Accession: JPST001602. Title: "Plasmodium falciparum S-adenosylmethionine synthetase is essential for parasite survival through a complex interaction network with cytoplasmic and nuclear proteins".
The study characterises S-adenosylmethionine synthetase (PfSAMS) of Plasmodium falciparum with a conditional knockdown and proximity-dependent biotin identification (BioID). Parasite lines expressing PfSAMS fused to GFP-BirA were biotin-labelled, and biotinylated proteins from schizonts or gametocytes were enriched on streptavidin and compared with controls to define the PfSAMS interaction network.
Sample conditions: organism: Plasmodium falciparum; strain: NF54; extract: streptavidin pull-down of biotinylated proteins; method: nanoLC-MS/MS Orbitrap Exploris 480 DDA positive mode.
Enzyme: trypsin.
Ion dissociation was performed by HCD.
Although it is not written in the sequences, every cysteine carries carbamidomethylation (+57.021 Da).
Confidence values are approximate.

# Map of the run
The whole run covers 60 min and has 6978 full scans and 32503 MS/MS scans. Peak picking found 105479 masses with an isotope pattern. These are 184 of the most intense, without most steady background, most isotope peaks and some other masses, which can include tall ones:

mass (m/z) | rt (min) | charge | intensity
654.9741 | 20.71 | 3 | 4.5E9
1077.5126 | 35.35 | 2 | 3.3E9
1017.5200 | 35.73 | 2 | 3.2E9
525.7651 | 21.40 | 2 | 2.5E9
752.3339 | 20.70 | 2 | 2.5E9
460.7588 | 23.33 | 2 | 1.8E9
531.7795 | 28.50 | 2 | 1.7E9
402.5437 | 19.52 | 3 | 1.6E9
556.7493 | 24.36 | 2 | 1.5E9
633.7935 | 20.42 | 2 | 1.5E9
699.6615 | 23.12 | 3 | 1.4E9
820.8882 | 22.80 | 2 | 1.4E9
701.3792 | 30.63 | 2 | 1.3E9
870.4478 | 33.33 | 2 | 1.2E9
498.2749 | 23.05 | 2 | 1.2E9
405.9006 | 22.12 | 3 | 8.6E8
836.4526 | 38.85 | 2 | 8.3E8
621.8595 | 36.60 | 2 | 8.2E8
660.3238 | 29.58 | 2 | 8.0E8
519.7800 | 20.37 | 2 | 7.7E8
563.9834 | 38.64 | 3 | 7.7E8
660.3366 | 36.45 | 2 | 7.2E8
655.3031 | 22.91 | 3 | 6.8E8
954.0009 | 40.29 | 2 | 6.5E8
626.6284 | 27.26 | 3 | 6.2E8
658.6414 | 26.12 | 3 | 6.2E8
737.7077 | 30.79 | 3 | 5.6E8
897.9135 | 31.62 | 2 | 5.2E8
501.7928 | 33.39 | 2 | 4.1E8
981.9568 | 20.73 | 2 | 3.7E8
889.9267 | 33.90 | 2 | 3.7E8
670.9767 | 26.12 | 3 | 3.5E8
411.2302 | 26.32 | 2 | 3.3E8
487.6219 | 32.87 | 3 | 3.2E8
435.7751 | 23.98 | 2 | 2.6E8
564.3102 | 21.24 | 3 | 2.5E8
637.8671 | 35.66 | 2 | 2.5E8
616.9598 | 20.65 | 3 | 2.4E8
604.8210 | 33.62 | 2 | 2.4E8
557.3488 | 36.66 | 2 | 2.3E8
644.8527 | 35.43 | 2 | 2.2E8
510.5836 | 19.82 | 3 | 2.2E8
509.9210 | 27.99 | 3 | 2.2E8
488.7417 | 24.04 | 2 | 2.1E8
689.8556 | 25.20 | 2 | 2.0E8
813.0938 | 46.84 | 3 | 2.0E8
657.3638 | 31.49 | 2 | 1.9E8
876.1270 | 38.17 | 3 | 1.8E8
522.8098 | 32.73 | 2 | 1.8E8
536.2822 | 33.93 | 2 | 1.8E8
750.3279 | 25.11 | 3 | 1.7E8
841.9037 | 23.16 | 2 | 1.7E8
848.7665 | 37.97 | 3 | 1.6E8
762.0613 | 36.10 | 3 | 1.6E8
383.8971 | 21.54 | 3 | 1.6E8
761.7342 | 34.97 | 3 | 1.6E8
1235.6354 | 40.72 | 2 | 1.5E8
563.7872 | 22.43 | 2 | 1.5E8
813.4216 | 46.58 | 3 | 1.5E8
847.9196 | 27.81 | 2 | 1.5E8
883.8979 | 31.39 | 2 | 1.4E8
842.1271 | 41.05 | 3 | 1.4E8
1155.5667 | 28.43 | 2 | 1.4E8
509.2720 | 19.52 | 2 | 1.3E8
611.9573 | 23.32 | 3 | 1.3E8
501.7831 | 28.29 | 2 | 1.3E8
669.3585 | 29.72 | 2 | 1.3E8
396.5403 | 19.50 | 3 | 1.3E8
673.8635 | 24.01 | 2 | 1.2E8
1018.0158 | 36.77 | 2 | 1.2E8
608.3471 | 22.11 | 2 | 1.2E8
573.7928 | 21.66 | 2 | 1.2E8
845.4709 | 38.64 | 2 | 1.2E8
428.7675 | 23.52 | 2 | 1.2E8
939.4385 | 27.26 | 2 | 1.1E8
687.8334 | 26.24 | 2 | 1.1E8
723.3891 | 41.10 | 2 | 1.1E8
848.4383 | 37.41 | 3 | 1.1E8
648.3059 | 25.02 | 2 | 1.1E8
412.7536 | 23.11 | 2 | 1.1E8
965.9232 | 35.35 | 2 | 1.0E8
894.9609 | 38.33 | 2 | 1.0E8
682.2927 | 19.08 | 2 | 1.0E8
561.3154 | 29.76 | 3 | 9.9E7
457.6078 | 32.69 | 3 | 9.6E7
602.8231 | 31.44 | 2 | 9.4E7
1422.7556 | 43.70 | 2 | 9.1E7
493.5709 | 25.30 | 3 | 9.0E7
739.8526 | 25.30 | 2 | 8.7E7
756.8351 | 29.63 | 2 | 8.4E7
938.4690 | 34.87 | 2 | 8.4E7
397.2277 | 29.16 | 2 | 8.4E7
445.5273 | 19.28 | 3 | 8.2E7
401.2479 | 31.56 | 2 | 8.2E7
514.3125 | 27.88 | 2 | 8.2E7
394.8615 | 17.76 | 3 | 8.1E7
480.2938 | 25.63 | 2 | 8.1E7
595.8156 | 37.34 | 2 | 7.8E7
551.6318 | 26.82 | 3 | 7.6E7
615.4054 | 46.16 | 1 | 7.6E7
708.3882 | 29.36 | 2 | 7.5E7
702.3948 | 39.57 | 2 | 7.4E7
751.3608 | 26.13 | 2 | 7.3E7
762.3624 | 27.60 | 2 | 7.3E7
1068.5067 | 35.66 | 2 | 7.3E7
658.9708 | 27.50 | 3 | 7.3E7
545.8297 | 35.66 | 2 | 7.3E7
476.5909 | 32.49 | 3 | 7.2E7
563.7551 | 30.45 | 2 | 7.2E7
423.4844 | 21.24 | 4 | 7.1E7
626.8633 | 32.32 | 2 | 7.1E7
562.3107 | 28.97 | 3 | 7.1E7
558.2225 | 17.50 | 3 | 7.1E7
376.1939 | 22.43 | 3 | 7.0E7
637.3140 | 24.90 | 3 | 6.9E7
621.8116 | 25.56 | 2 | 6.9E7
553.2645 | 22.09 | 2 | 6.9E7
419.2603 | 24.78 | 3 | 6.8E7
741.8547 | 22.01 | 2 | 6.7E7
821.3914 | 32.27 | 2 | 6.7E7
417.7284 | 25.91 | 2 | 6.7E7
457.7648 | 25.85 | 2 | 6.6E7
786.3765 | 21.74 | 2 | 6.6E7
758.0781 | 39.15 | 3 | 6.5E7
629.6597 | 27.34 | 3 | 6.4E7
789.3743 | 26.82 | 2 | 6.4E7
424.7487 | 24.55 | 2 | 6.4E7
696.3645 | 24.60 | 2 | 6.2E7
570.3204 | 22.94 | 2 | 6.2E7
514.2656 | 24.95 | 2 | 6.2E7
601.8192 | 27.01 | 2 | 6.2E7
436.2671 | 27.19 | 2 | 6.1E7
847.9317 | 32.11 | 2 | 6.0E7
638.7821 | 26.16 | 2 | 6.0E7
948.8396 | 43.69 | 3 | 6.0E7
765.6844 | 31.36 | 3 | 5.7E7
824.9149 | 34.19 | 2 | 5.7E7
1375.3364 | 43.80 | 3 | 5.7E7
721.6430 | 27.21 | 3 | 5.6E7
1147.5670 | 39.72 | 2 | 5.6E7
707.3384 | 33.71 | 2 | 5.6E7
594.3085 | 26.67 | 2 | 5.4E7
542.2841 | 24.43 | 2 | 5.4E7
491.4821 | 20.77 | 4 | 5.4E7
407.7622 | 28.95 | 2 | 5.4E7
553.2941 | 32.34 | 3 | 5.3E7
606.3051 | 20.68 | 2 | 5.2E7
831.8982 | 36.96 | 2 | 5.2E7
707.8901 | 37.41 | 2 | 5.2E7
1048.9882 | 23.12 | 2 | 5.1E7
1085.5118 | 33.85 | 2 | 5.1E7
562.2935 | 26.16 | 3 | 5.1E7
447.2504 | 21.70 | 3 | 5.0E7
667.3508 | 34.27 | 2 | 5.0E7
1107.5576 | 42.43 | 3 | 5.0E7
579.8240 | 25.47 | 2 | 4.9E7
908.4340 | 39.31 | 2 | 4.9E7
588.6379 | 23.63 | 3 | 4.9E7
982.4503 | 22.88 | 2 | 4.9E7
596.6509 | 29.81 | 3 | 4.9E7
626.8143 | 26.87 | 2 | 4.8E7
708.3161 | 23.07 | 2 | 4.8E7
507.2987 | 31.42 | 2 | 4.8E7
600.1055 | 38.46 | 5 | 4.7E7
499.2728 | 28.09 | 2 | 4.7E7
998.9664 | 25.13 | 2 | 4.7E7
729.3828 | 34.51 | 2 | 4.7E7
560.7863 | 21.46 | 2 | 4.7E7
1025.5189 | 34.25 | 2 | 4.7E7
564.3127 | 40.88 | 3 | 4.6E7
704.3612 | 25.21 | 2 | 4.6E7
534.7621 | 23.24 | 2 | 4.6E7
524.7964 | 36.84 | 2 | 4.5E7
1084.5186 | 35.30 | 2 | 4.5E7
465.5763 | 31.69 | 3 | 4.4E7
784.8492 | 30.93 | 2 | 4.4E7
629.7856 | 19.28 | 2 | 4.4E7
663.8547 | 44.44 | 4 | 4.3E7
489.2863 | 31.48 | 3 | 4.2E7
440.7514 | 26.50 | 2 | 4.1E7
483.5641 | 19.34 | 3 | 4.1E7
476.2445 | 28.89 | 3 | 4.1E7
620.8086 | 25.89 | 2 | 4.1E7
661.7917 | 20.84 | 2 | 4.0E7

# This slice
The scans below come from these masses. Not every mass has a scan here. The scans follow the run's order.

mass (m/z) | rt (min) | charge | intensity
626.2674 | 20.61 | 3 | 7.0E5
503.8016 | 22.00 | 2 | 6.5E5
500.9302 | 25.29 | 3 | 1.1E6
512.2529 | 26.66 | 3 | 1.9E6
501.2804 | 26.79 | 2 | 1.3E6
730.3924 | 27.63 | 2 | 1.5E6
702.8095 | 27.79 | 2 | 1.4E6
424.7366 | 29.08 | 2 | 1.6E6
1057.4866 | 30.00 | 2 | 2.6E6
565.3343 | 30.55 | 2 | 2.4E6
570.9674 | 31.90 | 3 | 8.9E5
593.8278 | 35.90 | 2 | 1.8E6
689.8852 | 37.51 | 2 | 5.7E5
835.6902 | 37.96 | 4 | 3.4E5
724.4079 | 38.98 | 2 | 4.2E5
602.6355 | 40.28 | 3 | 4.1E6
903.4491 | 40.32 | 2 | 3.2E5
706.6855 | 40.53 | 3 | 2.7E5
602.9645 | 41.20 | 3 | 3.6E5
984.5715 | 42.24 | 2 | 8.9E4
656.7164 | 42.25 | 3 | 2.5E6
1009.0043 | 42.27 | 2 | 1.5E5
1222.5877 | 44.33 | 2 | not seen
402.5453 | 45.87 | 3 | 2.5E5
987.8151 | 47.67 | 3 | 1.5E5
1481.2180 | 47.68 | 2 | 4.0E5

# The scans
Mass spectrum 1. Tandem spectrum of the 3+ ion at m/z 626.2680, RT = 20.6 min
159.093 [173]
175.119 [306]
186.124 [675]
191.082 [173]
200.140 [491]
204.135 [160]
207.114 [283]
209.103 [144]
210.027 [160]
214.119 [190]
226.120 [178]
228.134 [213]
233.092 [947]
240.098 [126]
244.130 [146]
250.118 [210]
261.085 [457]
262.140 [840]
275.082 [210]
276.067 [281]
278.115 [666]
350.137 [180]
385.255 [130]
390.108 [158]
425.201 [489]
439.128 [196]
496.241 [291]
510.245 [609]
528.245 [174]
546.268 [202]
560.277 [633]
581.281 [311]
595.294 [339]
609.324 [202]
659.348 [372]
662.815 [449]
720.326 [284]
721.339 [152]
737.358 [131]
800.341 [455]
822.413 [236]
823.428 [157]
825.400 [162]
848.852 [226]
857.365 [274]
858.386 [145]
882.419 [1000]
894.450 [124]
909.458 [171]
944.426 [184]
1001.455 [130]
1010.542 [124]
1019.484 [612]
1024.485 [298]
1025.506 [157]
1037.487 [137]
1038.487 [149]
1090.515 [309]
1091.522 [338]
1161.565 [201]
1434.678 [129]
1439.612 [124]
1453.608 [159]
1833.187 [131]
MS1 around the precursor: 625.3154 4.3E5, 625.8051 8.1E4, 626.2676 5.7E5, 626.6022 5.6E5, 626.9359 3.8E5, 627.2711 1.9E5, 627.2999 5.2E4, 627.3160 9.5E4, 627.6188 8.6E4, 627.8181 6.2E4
Top candidate: YNCDYAAHGTDLAYDK (99%)
Fragment matches: 262.140: y2 +DK | 425.201: y3 +Y | 496.241: y4 +A | 609.324: y5 +L | 825.400: y7 +TD | 882.419: y8 +G | 1019.484: y9 +H | 510.245: y9^2 | 1090.515: y10 +A | 1161.565: y11 +A | 581.281: y11^2 | 662.815: y12^2 +Y | 720.326: y13^2 +D | 800.341: y14^2 +C | 857.365: y15^2 +N | 278.115: b2 +YN | 244.130: y2-18 | 848.852: y15-17^2 | 261.085: b2-17 | 250.118: a2 | 209.103: int. AH | 275.082: int. NC | 276.067: int. CD | 350.137: int. DYA | 390.108: int. NCD | 439.128: int. CDY | 1091.522: y10 13C

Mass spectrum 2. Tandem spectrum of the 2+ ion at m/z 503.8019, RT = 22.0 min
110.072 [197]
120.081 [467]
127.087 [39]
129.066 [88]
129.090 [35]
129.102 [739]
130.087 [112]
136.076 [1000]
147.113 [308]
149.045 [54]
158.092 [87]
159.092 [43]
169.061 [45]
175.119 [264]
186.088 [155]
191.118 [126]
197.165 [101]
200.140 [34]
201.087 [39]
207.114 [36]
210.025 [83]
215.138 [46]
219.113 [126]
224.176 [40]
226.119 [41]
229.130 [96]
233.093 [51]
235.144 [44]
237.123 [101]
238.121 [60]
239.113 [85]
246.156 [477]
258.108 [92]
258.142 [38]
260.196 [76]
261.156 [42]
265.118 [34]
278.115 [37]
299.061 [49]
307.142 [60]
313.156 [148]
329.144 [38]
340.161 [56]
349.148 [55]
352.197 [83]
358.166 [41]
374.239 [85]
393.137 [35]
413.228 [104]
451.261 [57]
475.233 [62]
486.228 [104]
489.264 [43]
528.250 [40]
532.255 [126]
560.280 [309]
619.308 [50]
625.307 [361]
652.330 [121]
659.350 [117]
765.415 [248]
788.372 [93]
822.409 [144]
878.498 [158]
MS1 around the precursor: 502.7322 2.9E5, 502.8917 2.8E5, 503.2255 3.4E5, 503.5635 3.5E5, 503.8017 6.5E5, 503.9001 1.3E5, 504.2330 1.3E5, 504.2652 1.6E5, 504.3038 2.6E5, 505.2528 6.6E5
Top candidate: KLLYDNLK (99%)
Fragment matches: 147.113: y1 +K | 260.196: y2 +L | 374.239: y3 +N | 489.264: y4 +D | 652.330: y5 +Y | 765.415: y6 +L | 878.498: y7 +L | 129.102: y1-18 | 130.087: y1-17 | 224.176: b2-18 | 393.137: int. YDN | 136.076: imm Y

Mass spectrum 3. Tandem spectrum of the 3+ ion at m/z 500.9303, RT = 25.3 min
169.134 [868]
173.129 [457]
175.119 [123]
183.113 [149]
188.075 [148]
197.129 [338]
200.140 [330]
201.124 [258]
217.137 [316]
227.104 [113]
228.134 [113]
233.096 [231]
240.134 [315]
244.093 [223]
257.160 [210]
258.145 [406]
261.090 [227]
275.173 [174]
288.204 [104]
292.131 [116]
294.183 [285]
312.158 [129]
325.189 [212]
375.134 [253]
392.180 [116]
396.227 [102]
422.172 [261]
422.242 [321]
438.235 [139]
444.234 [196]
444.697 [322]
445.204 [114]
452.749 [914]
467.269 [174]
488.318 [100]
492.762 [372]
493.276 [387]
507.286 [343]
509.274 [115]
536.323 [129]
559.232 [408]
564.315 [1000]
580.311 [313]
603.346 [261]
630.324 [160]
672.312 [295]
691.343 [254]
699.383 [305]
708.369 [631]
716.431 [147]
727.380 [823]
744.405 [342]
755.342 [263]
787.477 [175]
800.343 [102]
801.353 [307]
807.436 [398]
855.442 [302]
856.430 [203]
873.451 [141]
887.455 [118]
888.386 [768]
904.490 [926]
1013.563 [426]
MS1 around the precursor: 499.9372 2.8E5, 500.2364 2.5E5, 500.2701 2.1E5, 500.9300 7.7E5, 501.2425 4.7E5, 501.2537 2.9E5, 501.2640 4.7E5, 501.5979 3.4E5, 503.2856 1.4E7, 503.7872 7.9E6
Top candidate: MENIPEALDVNKK (90%)
Fragment matches: 488.318: y4 | 603.346: y5 +D | 716.431: y6 +L | 1013.563: y9 +PEA | 507.286: y9^2 | 261.090: b2 +ME | 375.134: b3 +N | 233.096: a2

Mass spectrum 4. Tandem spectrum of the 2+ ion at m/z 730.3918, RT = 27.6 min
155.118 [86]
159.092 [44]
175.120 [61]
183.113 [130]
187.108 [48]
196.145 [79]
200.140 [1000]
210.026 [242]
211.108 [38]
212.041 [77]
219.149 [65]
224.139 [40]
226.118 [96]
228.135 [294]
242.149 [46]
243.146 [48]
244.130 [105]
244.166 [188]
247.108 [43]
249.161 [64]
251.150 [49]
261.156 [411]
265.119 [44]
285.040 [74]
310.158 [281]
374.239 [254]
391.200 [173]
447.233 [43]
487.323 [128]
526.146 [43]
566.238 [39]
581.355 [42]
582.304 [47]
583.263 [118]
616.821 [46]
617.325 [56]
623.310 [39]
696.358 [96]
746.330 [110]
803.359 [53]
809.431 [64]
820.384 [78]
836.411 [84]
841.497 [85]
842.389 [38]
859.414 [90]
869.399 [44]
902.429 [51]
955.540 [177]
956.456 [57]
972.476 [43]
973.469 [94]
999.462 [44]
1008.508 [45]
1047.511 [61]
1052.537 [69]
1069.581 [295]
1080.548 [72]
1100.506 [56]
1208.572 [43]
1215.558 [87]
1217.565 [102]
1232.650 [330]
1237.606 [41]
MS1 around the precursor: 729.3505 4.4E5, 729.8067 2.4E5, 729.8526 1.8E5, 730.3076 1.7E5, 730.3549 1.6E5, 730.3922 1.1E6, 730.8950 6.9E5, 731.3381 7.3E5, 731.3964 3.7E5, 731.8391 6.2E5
Top candidate: NLYNNK(+226.08)IINK (90%)
Fragment matches: 261.156: y2 +NK | 374.239: y3 +I | 487.323: y4 +I | 841.497: y5 +K(+226.08) | 955.540: y6 +N | 1069.581: y7 +N | 1232.650: y8 +Y | 616.821: y8^2 | 228.135: b2 +NL | 391.200: b3 +Y | 973.469: b6 +NNK(+226.08) | 243.146: y2-18 | 244.130: y2-17 | 211.108: b2-17 | 200.140: a2 | 582.304: int. NK(+226.08)I | 583.263: int. NNK(+226.08) | 746.330: int. YNNK(+226.08) | 617.325: y8^2 13C

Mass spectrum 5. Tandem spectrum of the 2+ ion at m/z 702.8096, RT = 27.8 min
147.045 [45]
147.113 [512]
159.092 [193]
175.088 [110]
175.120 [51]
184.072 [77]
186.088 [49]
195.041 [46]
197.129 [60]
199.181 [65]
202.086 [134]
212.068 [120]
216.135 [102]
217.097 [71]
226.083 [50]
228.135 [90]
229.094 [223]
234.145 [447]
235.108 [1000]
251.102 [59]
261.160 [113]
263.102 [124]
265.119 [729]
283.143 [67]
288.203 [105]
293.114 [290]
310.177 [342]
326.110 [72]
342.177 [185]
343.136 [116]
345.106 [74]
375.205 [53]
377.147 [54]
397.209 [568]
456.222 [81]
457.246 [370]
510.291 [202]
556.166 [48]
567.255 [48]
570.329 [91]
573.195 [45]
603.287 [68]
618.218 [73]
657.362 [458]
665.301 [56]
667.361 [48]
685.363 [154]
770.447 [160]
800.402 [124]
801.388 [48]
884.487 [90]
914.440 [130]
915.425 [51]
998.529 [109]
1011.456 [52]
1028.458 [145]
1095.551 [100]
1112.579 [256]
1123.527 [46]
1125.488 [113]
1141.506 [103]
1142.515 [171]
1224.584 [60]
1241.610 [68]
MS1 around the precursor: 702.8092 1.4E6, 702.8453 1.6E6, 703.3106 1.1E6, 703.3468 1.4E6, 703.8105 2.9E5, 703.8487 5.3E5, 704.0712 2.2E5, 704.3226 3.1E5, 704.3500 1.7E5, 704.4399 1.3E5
Top candidate: DFNNNDDIFYK (99%)
Fragment matches: 147.113: y1 +K | 310.177: y2 +Y | 457.246: y3 +F | 570.329: y4 +I | 685.363: y5 +D | 914.440: y7 +ND | 1028.458: y8 +N | 1142.515: y9 +N | 263.102: b2 +DF | 377.147: b3 +N | 1011.456: y8-17 | 1125.488: y9-17 | 235.108: a2 | 343.136: int. NNN | 345.106: int. NDD
Another precursor seems to contribute: YENNNIFIYSK/2 at m/z 702.85, with 234.145: y2 | 293.114: b2 | 397.209: y3 | 510.291: y4 | 657.362: y5 | 770.447: y6 | 884.487: y7 | 998.529: y8 | 1112.579: y9

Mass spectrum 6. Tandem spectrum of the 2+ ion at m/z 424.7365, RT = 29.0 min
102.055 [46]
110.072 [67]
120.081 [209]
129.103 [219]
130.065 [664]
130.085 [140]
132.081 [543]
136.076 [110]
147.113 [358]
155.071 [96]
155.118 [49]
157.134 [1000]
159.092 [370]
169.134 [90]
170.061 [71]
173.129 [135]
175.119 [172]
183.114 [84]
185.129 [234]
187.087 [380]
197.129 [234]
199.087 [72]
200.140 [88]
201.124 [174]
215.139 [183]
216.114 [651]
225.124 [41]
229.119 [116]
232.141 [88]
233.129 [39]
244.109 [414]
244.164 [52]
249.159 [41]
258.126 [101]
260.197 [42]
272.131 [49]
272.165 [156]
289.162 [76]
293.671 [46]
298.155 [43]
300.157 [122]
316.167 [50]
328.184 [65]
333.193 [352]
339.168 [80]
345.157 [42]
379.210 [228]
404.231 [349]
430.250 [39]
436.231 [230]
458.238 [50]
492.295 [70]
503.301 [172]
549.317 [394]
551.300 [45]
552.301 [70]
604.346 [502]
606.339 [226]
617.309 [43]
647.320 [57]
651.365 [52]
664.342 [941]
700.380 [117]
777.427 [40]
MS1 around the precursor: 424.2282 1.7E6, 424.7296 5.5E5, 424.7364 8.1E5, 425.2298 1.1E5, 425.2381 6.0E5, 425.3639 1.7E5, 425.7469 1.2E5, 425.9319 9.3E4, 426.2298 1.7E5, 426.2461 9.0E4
Top candidate: ALDLFNR (99%)
Fragment matches: 175.119: y1 +R | 289.162: y2 +N | 436.231: y3 +F | 549.317: y4 +L | 664.342: y5 +D | 777.427: y6 +L | 185.129: b2 +AL | 300.157: b3 +D | 647.320: y5-17 | 157.134: a2 | 272.165: a3 | 120.081: imm F

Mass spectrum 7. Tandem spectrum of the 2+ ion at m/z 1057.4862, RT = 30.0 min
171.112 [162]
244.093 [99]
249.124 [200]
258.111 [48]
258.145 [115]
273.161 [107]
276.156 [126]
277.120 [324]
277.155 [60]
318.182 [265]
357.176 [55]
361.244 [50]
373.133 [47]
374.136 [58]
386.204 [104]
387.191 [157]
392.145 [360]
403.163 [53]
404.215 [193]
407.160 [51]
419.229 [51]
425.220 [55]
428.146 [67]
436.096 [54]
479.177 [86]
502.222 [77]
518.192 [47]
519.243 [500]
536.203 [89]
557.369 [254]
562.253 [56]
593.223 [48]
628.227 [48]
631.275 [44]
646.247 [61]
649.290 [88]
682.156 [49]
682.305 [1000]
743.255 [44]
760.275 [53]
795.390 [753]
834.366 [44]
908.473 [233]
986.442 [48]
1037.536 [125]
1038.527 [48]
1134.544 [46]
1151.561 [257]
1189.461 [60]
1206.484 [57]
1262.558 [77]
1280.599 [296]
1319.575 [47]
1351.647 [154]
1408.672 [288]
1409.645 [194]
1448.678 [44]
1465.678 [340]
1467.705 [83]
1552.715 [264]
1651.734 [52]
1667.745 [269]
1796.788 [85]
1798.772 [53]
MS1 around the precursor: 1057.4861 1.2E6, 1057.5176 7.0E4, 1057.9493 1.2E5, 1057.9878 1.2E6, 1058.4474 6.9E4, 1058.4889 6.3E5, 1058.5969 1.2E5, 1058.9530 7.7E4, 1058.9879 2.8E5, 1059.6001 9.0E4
Top candidate: GIFEDSGGAENEIIYDQEK (99%)
Fragment matches: 276.156: y2 +EK | 404.215: y3 +Q | 519.243: y4 +D | 682.305: y5 +Y | 795.390: y6 +I | 908.473: y7 +I | 1151.561: y9 +NE | 1280.599: y10 +E | 1351.647: y11 +A | 1408.672: y12 +G | 1465.678: y13 +G | 1552.715: y14 +S | 1667.745: y15 +D | 1796.788: y16 +E | 171.112: b2 +GI | 318.182: b3 +F | 562.253: b5 +ED | 649.290: b6 +S | 834.366: b9 +GGA | 1206.484: b12 +ENE | 1319.575: b13 +I | 258.145: y2-18 | 386.204: y3-18 | 387.191: y3-17 | 1134.544: y9-17 | 631.275: b6-18 | 1189.461: b12-17 | 244.093: int. EN | 249.124: int. FE-28 | 258.111: int. QE | 277.120: int. FE | 277.155: int. IY | 357.176: int. NEI | 374.136: int. FED-18 | 392.145: int. FED | 407.160: int. YDQ | 479.177: int. FEDS | 536.203: int. YDQE

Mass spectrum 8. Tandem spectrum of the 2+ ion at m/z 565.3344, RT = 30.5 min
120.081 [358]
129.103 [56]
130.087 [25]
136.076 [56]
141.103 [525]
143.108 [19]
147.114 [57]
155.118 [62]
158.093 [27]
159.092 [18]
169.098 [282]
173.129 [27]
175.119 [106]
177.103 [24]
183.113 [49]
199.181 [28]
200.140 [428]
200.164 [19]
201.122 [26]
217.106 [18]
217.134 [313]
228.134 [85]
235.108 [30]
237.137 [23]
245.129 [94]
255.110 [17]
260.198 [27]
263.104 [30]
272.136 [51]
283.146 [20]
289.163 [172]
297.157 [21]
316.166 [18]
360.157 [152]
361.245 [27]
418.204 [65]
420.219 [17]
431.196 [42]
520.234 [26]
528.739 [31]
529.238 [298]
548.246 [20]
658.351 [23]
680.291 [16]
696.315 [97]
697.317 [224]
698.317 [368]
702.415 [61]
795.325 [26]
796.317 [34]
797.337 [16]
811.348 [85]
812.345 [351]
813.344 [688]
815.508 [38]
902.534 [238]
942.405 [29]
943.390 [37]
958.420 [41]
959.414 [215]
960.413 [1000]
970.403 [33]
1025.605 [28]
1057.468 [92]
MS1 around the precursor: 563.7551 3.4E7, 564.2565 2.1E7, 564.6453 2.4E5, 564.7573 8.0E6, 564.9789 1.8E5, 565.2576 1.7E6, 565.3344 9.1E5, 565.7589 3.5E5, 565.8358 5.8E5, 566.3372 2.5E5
Top candidate: NISINNLTLK (90%)
Fragment matches: 147.114: y1 +K | 260.198: y2 +L | 361.245: y3 +T | 702.415: y6 +NNL | 815.508: y7 +I | 902.534: y8 +S | 228.134: b2 +NI | 129.103: y1-18 | 130.087: y1-17 | 297.157: b3-18 | 200.140: a2
Another precursor seems to contribute: APFDMFENR/2 at m/z 563.76, with 169.098: b2 | 175.119: y1 | 289.163: y2 | 316.166: b3 | 418.204: y3 | 431.196: b4 | 696.315: y5 | 811.348: y6

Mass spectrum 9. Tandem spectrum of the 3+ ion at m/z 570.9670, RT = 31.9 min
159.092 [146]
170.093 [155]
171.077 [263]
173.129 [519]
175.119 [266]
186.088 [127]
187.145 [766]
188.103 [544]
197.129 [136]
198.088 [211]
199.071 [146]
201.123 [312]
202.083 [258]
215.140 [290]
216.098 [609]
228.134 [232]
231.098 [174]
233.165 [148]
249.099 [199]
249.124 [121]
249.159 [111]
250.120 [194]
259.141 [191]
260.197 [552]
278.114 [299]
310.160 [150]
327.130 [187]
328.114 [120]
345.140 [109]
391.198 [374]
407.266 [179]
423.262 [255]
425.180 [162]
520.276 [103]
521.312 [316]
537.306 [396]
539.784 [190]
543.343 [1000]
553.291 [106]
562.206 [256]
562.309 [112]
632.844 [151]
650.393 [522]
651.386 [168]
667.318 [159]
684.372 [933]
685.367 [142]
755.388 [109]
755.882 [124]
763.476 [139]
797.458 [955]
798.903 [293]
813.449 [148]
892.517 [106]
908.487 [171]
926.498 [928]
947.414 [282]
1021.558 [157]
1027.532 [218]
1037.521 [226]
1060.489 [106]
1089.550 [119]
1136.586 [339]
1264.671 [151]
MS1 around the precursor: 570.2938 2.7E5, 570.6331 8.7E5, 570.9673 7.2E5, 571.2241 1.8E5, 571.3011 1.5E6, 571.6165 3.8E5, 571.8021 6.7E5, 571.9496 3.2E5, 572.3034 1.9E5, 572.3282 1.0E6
Top candidate: LSNMKDEEILNYLK isolated at M+1 (99%)
Fragment matches: 260.197: y2 +LK | 423.262: y3 +Y | 537.306: y4 +N | 650.393: y5 +L | 763.476: y6 +I | 892.517: y7 +E | 1021.558: y8 +E | 1136.586: y9 +D | 1264.671: y10 +K | 632.844: y10^2 | 755.388: y12^2 +NM | 798.903: y13^2 +S | 201.123: b2 +LS | 947.414: b8 | 1060.489: b9 +I | 520.276: y4-17 | 173.129: a2 | 391.198: int. LNY

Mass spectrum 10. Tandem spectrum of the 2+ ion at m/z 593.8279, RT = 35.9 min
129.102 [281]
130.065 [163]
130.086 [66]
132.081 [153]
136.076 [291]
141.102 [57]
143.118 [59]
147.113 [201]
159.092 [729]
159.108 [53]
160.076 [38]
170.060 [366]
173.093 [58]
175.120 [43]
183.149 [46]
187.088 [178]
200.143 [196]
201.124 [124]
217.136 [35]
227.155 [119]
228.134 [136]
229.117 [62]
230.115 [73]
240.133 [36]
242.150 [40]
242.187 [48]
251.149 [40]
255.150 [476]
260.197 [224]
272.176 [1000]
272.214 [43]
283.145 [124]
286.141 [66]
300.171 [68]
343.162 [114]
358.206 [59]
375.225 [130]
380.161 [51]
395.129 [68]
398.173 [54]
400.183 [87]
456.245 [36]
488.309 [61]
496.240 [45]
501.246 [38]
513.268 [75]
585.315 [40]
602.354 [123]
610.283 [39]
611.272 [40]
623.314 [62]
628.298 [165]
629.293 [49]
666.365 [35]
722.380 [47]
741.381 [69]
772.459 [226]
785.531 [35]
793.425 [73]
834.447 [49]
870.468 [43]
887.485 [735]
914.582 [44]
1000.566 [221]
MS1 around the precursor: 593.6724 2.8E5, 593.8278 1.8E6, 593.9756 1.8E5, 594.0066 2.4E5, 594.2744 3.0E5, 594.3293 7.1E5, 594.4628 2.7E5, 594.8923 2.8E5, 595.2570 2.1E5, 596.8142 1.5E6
Top candidate: WIDGINLDIK (99%)
Fragment matches: 147.113: y1 +K | 260.197: y2 +I | 375.225: y3 +D | 488.309: y4 +L | 602.354: y5 +N | 772.459: y7 +GI | 887.485: y8 +D | 1000.566: y9 +I | 300.171: b2 +WI | 129.102: y1-18 | 130.086: y1-17 | 242.187: y2-18 | 272.176: a2 | 585.315: prec-17^2 | 201.124: int. ID-28 | 228.134: int. IN | 229.117: int. ID | 286.141: int. IDG | 343.162: int. NLD | 400.183: int. DGIN | 456.245: int. INLD | 159.092: imm W

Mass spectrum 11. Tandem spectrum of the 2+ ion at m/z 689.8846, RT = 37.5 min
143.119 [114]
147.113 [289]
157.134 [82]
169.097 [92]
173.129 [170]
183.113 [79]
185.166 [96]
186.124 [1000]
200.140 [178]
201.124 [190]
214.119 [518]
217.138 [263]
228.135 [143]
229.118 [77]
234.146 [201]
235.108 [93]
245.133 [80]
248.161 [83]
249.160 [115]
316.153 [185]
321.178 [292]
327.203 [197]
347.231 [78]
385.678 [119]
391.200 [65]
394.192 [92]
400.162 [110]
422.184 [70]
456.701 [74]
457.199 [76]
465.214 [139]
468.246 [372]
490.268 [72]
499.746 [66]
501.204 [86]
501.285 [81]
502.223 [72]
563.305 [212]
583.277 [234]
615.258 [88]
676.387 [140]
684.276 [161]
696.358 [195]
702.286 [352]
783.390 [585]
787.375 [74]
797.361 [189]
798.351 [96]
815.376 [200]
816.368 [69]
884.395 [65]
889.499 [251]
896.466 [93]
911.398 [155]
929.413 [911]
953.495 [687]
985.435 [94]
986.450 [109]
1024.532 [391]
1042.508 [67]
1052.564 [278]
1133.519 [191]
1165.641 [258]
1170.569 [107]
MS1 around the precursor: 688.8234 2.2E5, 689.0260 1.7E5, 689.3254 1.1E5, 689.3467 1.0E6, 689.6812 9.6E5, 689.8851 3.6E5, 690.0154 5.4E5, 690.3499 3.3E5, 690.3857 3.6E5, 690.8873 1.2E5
Top candidate: NVLYNVITDVTK (99%)
Fragment matches: 147.113: y1 +K | 248.161: y2 +T | 347.231: y3 +V | 563.305: y5 +TD | 676.387: y6 +I | 889.499: y8 +NV | 1052.564: y9 +Y | 1165.641: y10 +L | 214.119: b2 +NV | 327.203: b3 +L | 490.268: b4 +Y | 186.124: a2 | 316.153: int. TDV | 391.200: int. LYN
Another precursor seems to contribute: FDHTNSLNIAGLSLDFSSK/3 at m/z 689.35, with 234.146: y2 | 321.178: y3 | 400.162: b3 | 468.246: y4 | 583.277: y5 | 615.258: b5 | 696.358: y6 | 702.286: b6 | 783.390: y7 | 815.376: b7 | 929.413: b8 | 953.495: y9 | 1024.532: y10

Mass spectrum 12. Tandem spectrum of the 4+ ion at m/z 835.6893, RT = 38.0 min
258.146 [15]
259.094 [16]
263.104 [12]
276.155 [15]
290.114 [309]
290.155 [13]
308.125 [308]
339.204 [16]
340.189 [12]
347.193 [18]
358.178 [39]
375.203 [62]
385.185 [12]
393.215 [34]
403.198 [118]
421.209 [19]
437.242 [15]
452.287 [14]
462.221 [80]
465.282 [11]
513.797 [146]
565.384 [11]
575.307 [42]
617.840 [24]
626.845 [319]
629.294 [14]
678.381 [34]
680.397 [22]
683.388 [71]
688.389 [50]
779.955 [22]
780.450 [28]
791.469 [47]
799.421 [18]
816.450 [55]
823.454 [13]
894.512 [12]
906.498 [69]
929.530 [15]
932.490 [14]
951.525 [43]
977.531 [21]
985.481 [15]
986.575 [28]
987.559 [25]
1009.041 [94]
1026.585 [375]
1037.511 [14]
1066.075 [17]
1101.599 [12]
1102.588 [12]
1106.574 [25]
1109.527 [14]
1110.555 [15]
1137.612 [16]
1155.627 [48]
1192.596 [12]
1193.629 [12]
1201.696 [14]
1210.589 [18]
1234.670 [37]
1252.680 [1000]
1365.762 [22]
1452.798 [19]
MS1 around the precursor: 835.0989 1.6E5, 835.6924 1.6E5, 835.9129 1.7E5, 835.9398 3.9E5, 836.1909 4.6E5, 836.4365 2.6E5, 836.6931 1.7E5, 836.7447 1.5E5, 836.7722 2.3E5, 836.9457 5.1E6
Top candidate: no peptide assigned

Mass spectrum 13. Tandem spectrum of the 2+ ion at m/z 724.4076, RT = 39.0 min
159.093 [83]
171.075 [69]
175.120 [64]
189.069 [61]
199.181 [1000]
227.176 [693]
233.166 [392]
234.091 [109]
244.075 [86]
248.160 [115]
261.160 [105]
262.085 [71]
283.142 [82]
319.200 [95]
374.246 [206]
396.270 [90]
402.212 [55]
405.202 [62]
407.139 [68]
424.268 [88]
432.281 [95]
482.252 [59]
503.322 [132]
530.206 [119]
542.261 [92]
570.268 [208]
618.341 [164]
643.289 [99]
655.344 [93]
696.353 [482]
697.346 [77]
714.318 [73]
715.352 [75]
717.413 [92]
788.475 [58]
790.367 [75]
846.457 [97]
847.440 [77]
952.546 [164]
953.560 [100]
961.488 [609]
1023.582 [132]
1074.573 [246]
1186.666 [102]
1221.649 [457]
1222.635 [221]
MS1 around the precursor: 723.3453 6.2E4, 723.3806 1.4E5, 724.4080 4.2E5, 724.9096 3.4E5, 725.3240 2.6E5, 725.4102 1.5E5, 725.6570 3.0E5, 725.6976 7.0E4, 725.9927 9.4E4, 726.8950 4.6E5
Top candidate: IIFIDEVDAIATK (99%)
Fragment matches: 248.160: y2 +TK | 319.200: y3 +A | 432.281: y4 +I | 503.322: y5 +A | 618.341: y6 +D | 717.413: y7 +V | 846.457: y8 +E | 961.488: y9 +D | 1074.573: y10 +I | 1221.649: y11 +F | 227.176: b2 +II | 374.246: b3 +F | 199.181: a2 | 233.166: int. IF-28 | 261.160: int. IF

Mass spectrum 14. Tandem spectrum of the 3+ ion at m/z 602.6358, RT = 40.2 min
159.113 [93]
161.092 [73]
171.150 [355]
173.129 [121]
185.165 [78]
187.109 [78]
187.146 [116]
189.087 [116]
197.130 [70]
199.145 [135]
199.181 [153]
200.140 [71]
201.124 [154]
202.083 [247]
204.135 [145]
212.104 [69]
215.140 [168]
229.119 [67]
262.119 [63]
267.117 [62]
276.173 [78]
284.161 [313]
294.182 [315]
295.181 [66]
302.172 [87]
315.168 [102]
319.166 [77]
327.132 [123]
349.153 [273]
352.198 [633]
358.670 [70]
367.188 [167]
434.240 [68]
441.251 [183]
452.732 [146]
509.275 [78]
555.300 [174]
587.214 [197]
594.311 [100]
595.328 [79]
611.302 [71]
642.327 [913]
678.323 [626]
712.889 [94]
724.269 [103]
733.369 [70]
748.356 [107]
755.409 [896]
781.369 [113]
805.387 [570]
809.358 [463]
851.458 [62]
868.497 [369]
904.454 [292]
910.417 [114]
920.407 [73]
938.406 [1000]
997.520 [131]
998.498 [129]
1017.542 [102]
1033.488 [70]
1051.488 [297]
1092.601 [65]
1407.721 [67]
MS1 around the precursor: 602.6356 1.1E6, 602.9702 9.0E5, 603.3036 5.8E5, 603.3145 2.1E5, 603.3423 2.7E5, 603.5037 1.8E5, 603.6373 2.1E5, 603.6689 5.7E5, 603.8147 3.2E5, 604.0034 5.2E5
Top candidate: TLHPNDMEILSNFFK (99%)
Fragment matches: 294.182: y2 +FK | 441.251: y3 +F | 555.300: y4 +N | 642.327: y5 +S | 755.409: y6 +L | 868.497: y7 +I | 215.140: b2 +TL | 352.198: b3 +H | 678.323: b6 +PND | 809.358: b7 +M | 938.406: b8 +E | 1051.488: b9 +I | 276.173: y2-18 | 197.130: b2-18 | 1033.488: b9-18 | 748.356: b13-17^2 | 187.146: a2 | 781.369: a7 | 173.129: int. LS-28 | 201.124: int. LS | 202.083: int. SN | 212.104: int. PN | 262.119: int. NF | 315.168: int. LSN | 327.132: int. PND | 349.153: int. SNF | 587.214: int. PNDME

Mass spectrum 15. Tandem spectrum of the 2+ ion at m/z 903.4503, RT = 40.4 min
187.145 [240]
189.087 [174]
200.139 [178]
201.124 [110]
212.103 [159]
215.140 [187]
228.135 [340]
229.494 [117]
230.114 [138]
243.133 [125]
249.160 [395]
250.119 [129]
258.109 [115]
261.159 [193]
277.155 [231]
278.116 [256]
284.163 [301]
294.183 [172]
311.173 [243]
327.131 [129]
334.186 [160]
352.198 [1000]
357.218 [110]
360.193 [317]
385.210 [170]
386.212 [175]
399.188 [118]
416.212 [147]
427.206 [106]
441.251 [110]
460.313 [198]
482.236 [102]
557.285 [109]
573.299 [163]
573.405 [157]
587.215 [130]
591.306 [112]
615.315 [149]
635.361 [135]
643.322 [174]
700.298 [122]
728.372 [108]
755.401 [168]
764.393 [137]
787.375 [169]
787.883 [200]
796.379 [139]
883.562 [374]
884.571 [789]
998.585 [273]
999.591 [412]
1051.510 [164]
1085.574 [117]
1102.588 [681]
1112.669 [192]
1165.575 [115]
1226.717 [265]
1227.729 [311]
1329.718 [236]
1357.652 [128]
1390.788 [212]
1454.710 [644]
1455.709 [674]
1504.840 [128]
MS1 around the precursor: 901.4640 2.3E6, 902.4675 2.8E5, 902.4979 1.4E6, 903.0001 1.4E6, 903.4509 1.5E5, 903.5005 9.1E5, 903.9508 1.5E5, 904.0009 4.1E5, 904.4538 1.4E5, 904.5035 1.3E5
Same neutral mass as scan 14, at another charge and at about the same time. Shared peaks include that scan's b2, b3, y2, y3 and y6.
Top candidate: TLHPNDMEILSNFFK (90%)
Fragment matches: 294.183: y2 +FK | 441.251: y3 +F | 755.401: y6 +LSN | 1357.652: y11 | 1454.710: y12 +P | 796.379: y13^2 +H | 215.140: b2 +TL | 352.198: b3 +H | 277.155: y2-17 | 787.375: y13-18^2 | 787.883: y13-17^2 | 334.186: b3-18 | 187.145: a2 | 327.131: int. PND | 587.215: int. PNDME | 700.298: int. PNDMEI | 1455.709: y12 13C
Another precursor seems to contribute: STLNYNIDPNVISLLK/2 at m/z 902.50, with 189.087: b2 | 416.212: b4 | 460.313: y4 | 883.562: y8 | 998.585: y9

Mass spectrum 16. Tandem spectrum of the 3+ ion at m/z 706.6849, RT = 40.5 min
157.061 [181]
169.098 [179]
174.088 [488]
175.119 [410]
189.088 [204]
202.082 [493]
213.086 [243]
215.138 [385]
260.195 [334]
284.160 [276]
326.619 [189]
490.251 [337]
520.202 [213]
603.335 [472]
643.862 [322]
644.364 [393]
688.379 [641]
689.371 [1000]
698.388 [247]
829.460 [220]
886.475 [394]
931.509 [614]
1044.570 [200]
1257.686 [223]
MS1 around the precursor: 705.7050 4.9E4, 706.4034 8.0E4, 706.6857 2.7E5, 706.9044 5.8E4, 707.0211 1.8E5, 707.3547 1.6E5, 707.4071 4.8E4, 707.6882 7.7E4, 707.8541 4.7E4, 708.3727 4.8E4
Top candidate: NSEETYHNVINTLLDDIK (90%)
Fragment matches: 260.195: y2 +IK | 490.251: y4 +DD | 603.335: y5 +L | 931.509: y8 +NTL | 202.082: b2 +NS | 689.371: y12-17^2 | 174.088: a2 | 215.138: int. TL

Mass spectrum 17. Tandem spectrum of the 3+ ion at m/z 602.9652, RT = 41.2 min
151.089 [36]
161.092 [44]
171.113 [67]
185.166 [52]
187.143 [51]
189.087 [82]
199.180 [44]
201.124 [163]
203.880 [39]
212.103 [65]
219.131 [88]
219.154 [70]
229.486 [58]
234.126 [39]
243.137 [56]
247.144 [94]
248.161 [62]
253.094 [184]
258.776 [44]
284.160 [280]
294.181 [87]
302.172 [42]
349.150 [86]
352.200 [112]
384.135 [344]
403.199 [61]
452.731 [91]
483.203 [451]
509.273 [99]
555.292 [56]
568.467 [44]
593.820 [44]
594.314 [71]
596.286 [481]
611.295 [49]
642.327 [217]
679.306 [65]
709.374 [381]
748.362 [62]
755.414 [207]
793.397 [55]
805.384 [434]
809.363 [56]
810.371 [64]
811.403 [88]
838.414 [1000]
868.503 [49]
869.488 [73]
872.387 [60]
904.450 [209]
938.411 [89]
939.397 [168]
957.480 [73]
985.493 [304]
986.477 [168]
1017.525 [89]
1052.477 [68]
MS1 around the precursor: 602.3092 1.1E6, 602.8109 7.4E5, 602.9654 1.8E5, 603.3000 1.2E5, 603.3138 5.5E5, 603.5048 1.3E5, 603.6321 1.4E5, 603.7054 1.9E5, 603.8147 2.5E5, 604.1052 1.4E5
Compared with scan 15, this peptide measures about 0.99 Da heavier. Shared peaks include that scan's b3, y2 and y6.
Top candidate: TLHPN(+0.98)DMEILSNFFK (85%)
Fragment matches: 294.181: y2 +FK | 555.292: y4 +NF | 642.327: y5 +S | 755.414: y6 +L | 868.503: y7 +I | 352.200: b3 +TLH | 679.306: b6 +PN(+0.98)D | 939.397: b8 +ME | 1052.477: b9 +I | 748.362: b13-18^2 | 187.143: a2

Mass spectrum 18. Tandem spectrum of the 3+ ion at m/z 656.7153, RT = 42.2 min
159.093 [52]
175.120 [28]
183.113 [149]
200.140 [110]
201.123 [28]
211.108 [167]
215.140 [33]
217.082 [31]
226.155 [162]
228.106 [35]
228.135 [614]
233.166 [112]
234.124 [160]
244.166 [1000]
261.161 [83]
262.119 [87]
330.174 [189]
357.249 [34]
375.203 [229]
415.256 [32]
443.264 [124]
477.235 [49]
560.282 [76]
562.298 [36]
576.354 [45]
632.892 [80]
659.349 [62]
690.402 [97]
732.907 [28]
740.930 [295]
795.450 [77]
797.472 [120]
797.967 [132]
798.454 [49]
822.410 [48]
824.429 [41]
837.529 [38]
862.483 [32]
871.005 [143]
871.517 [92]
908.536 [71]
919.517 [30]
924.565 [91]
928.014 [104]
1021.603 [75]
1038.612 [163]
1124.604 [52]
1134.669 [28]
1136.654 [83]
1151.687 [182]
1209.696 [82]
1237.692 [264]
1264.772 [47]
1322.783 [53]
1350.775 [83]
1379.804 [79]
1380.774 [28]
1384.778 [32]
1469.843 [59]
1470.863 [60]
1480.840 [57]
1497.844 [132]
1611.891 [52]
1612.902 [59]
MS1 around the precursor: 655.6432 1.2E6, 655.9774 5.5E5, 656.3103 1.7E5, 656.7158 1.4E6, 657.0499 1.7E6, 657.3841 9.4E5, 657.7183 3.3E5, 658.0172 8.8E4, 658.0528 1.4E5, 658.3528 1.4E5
Top candidate: INFLTDILNSNRPLIPK (99%)
Fragment matches: 244.166: y2 +PK | 357.249: y3 +I | 837.529: y7 | 924.565: y8 +S | 1038.612: y9 +N | 1151.687: y10 +L | 576.354: y10^2 | 1264.772: y11 +I | 632.892: y11^2 | 1379.804: y12 +D | 690.402: y12^2 | 1480.840: y13 +T | 740.930: y13^2 | 797.472: y14^2 +L | 871.005: y15^2 +F | 228.135: b2 +IN | 375.203: b3 +F | 1611.891: b14 | 226.155: y2-18 | 1134.669: y10-17 | 862.483: y15-17^2 | 919.517: y16-17^2 | 211.108: b2-17 | 200.140: a2 | 215.140: int. LT | 217.082: int. TD | 233.166: int. FL-28 | 234.124: int. NF-28 | 261.161: int. FL | 262.119: int. NF | 477.235: int. FLTD | 797.967: y14^2 13C | 1612.902: b14 13C

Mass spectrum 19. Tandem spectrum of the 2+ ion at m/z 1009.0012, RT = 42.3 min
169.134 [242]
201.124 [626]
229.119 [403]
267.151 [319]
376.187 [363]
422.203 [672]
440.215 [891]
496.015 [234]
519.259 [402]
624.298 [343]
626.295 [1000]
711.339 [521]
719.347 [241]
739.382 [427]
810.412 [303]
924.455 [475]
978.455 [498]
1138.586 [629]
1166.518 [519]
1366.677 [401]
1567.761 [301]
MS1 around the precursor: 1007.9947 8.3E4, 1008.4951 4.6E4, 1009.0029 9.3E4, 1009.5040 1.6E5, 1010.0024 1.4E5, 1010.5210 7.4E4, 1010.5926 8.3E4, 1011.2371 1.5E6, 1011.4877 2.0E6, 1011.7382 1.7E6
Top candidate: DIFFQDITLNVSSNEFK (99%)
Fragment matches: 624.298: y5 | 711.339: y6 +S | 810.412: y7 +V | 924.455: y8 +N | 519.259: y9^2 +L | 1138.586: y10 +T | 1366.677: y12 +DI | 229.119: b2 +DI | 376.187: b3 +F | 201.124: a2

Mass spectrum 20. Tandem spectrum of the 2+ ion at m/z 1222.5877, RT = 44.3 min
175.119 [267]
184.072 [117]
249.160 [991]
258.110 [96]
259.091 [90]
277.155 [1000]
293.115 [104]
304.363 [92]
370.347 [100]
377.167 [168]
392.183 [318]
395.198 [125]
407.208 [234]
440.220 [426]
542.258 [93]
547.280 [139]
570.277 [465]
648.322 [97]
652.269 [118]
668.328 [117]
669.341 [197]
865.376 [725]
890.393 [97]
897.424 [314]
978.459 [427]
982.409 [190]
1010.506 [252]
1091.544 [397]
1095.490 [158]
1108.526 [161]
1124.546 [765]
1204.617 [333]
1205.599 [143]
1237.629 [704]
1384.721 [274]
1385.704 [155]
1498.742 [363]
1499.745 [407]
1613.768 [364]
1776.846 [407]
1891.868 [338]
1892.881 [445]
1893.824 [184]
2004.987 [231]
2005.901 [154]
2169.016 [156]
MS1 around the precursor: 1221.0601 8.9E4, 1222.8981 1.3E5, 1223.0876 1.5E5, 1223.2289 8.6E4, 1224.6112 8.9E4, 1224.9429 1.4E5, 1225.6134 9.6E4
Top candidate: YIYLDYDNFLNLNNVYTMR (99%)
Fragment matches: 175.119: y1 +R | 407.208: y3 +TM | 570.277: y4 +Y | 669.341: y5 +V | 897.424: y7 +NN | 1010.506: y8 +L | 1124.546: y9 +N | 1237.629: y10 +L | 1384.721: y11 +F | 1498.742: y12 +N | 1613.768: y13 +D | 1776.846: y14 +Y | 1891.868: y15 +D | 2004.987: y16 +L | 277.155: b2 +YI | 440.220: b3 +Y | 668.328: b5 +LD | 249.160: a2 | 392.183: int. YLD | 1499.745: y12 13C | 1892.881: y15 13C

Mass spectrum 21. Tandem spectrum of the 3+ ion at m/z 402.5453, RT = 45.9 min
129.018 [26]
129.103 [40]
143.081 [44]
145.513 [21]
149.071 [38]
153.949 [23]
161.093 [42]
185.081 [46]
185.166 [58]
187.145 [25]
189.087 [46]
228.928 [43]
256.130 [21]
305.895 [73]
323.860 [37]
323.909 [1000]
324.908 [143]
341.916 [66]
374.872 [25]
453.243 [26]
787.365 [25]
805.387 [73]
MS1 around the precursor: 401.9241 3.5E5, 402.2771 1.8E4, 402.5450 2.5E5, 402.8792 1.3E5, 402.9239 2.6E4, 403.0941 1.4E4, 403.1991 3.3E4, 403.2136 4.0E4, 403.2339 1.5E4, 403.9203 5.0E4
Top candidate: none found

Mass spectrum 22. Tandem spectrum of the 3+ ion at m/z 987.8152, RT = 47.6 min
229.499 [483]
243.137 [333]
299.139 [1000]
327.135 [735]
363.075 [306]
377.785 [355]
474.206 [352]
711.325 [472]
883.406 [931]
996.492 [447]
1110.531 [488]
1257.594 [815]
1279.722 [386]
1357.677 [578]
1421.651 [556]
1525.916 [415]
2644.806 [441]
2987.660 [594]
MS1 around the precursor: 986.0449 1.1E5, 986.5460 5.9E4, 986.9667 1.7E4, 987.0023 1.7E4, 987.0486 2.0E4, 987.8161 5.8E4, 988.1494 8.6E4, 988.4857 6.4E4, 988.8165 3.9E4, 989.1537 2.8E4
Top candidate: YYFVGNNLTYADLAVFNLYDDIETK (90%)
Fragment matches: 883.406: y7 | 996.492: y8 +L | 1110.531: y9 +N | 1257.594: y10 +F | 327.135: b2 +YY | 474.206: b3 +F | 1421.651: b12 | 299.139: a2 | 243.137: int. IE

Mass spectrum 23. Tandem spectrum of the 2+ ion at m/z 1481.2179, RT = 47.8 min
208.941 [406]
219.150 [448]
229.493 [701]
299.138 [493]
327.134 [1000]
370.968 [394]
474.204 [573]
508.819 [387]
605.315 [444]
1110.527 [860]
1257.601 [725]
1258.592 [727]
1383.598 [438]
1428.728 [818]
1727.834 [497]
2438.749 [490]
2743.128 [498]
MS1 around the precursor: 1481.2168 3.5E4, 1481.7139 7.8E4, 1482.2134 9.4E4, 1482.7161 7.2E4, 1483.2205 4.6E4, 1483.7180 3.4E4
The same neutral mass as scan 22, at another charge and at about the same time. The peaks in common include that scan's b2, b3, y9 and y10.
Top candidate: YYFVGNNLTYADLAVFNLYDDIETK (60%)
Fragment matches: 605.315: y5 | 1110.527: y9 | 1257.601: y10 +F | 327.134: b2 +YY | 474.204: b3 +F | 299.138: a2

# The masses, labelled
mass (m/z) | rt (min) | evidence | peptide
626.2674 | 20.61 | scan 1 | YNCDYAAHGTDLAYDK
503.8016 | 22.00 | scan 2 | KLLYDNLK
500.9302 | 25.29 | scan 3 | MENIPEALDVNKK
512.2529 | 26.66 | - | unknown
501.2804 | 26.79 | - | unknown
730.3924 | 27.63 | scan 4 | NLYNNK(+226.08)IINK
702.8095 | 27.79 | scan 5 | DFNNNDDIFYK
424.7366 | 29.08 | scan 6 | ALDLFNR
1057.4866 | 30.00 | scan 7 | GIFEDSGGAENEIIYDQEK
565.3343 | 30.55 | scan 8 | NISINNLTLK
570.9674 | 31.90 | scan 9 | LSNMKDEEILNYLK isolated at M+1
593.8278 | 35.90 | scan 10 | WIDGINLDIK
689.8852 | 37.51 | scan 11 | NVLYNVITDVTK
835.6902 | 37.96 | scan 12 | unknown
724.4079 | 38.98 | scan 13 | IIFIDEVDAIATK
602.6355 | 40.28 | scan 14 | TLHPNDMEILSNFFK
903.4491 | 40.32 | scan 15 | TLHPNDMEILSNFFK
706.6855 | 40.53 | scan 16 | NSEETYHNVINTLLDDIK
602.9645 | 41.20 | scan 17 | TLHPN(+0.98)DMEILSNFFK
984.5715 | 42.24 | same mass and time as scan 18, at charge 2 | INFLTDILNSNRPLIPK
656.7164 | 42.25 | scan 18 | INFLTDILNSNRPLIPK
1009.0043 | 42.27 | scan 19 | DIFFQDITLNVSSNEFK
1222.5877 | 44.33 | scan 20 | YIYLDYDNFLNLNNVYTMR
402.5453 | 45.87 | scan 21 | unknown
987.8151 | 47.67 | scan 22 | YYFVGNNLTYADLAVFNLYDDIETK
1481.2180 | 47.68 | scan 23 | YYFVGNNLTYADLAVFNLYDDIETK (uncertain)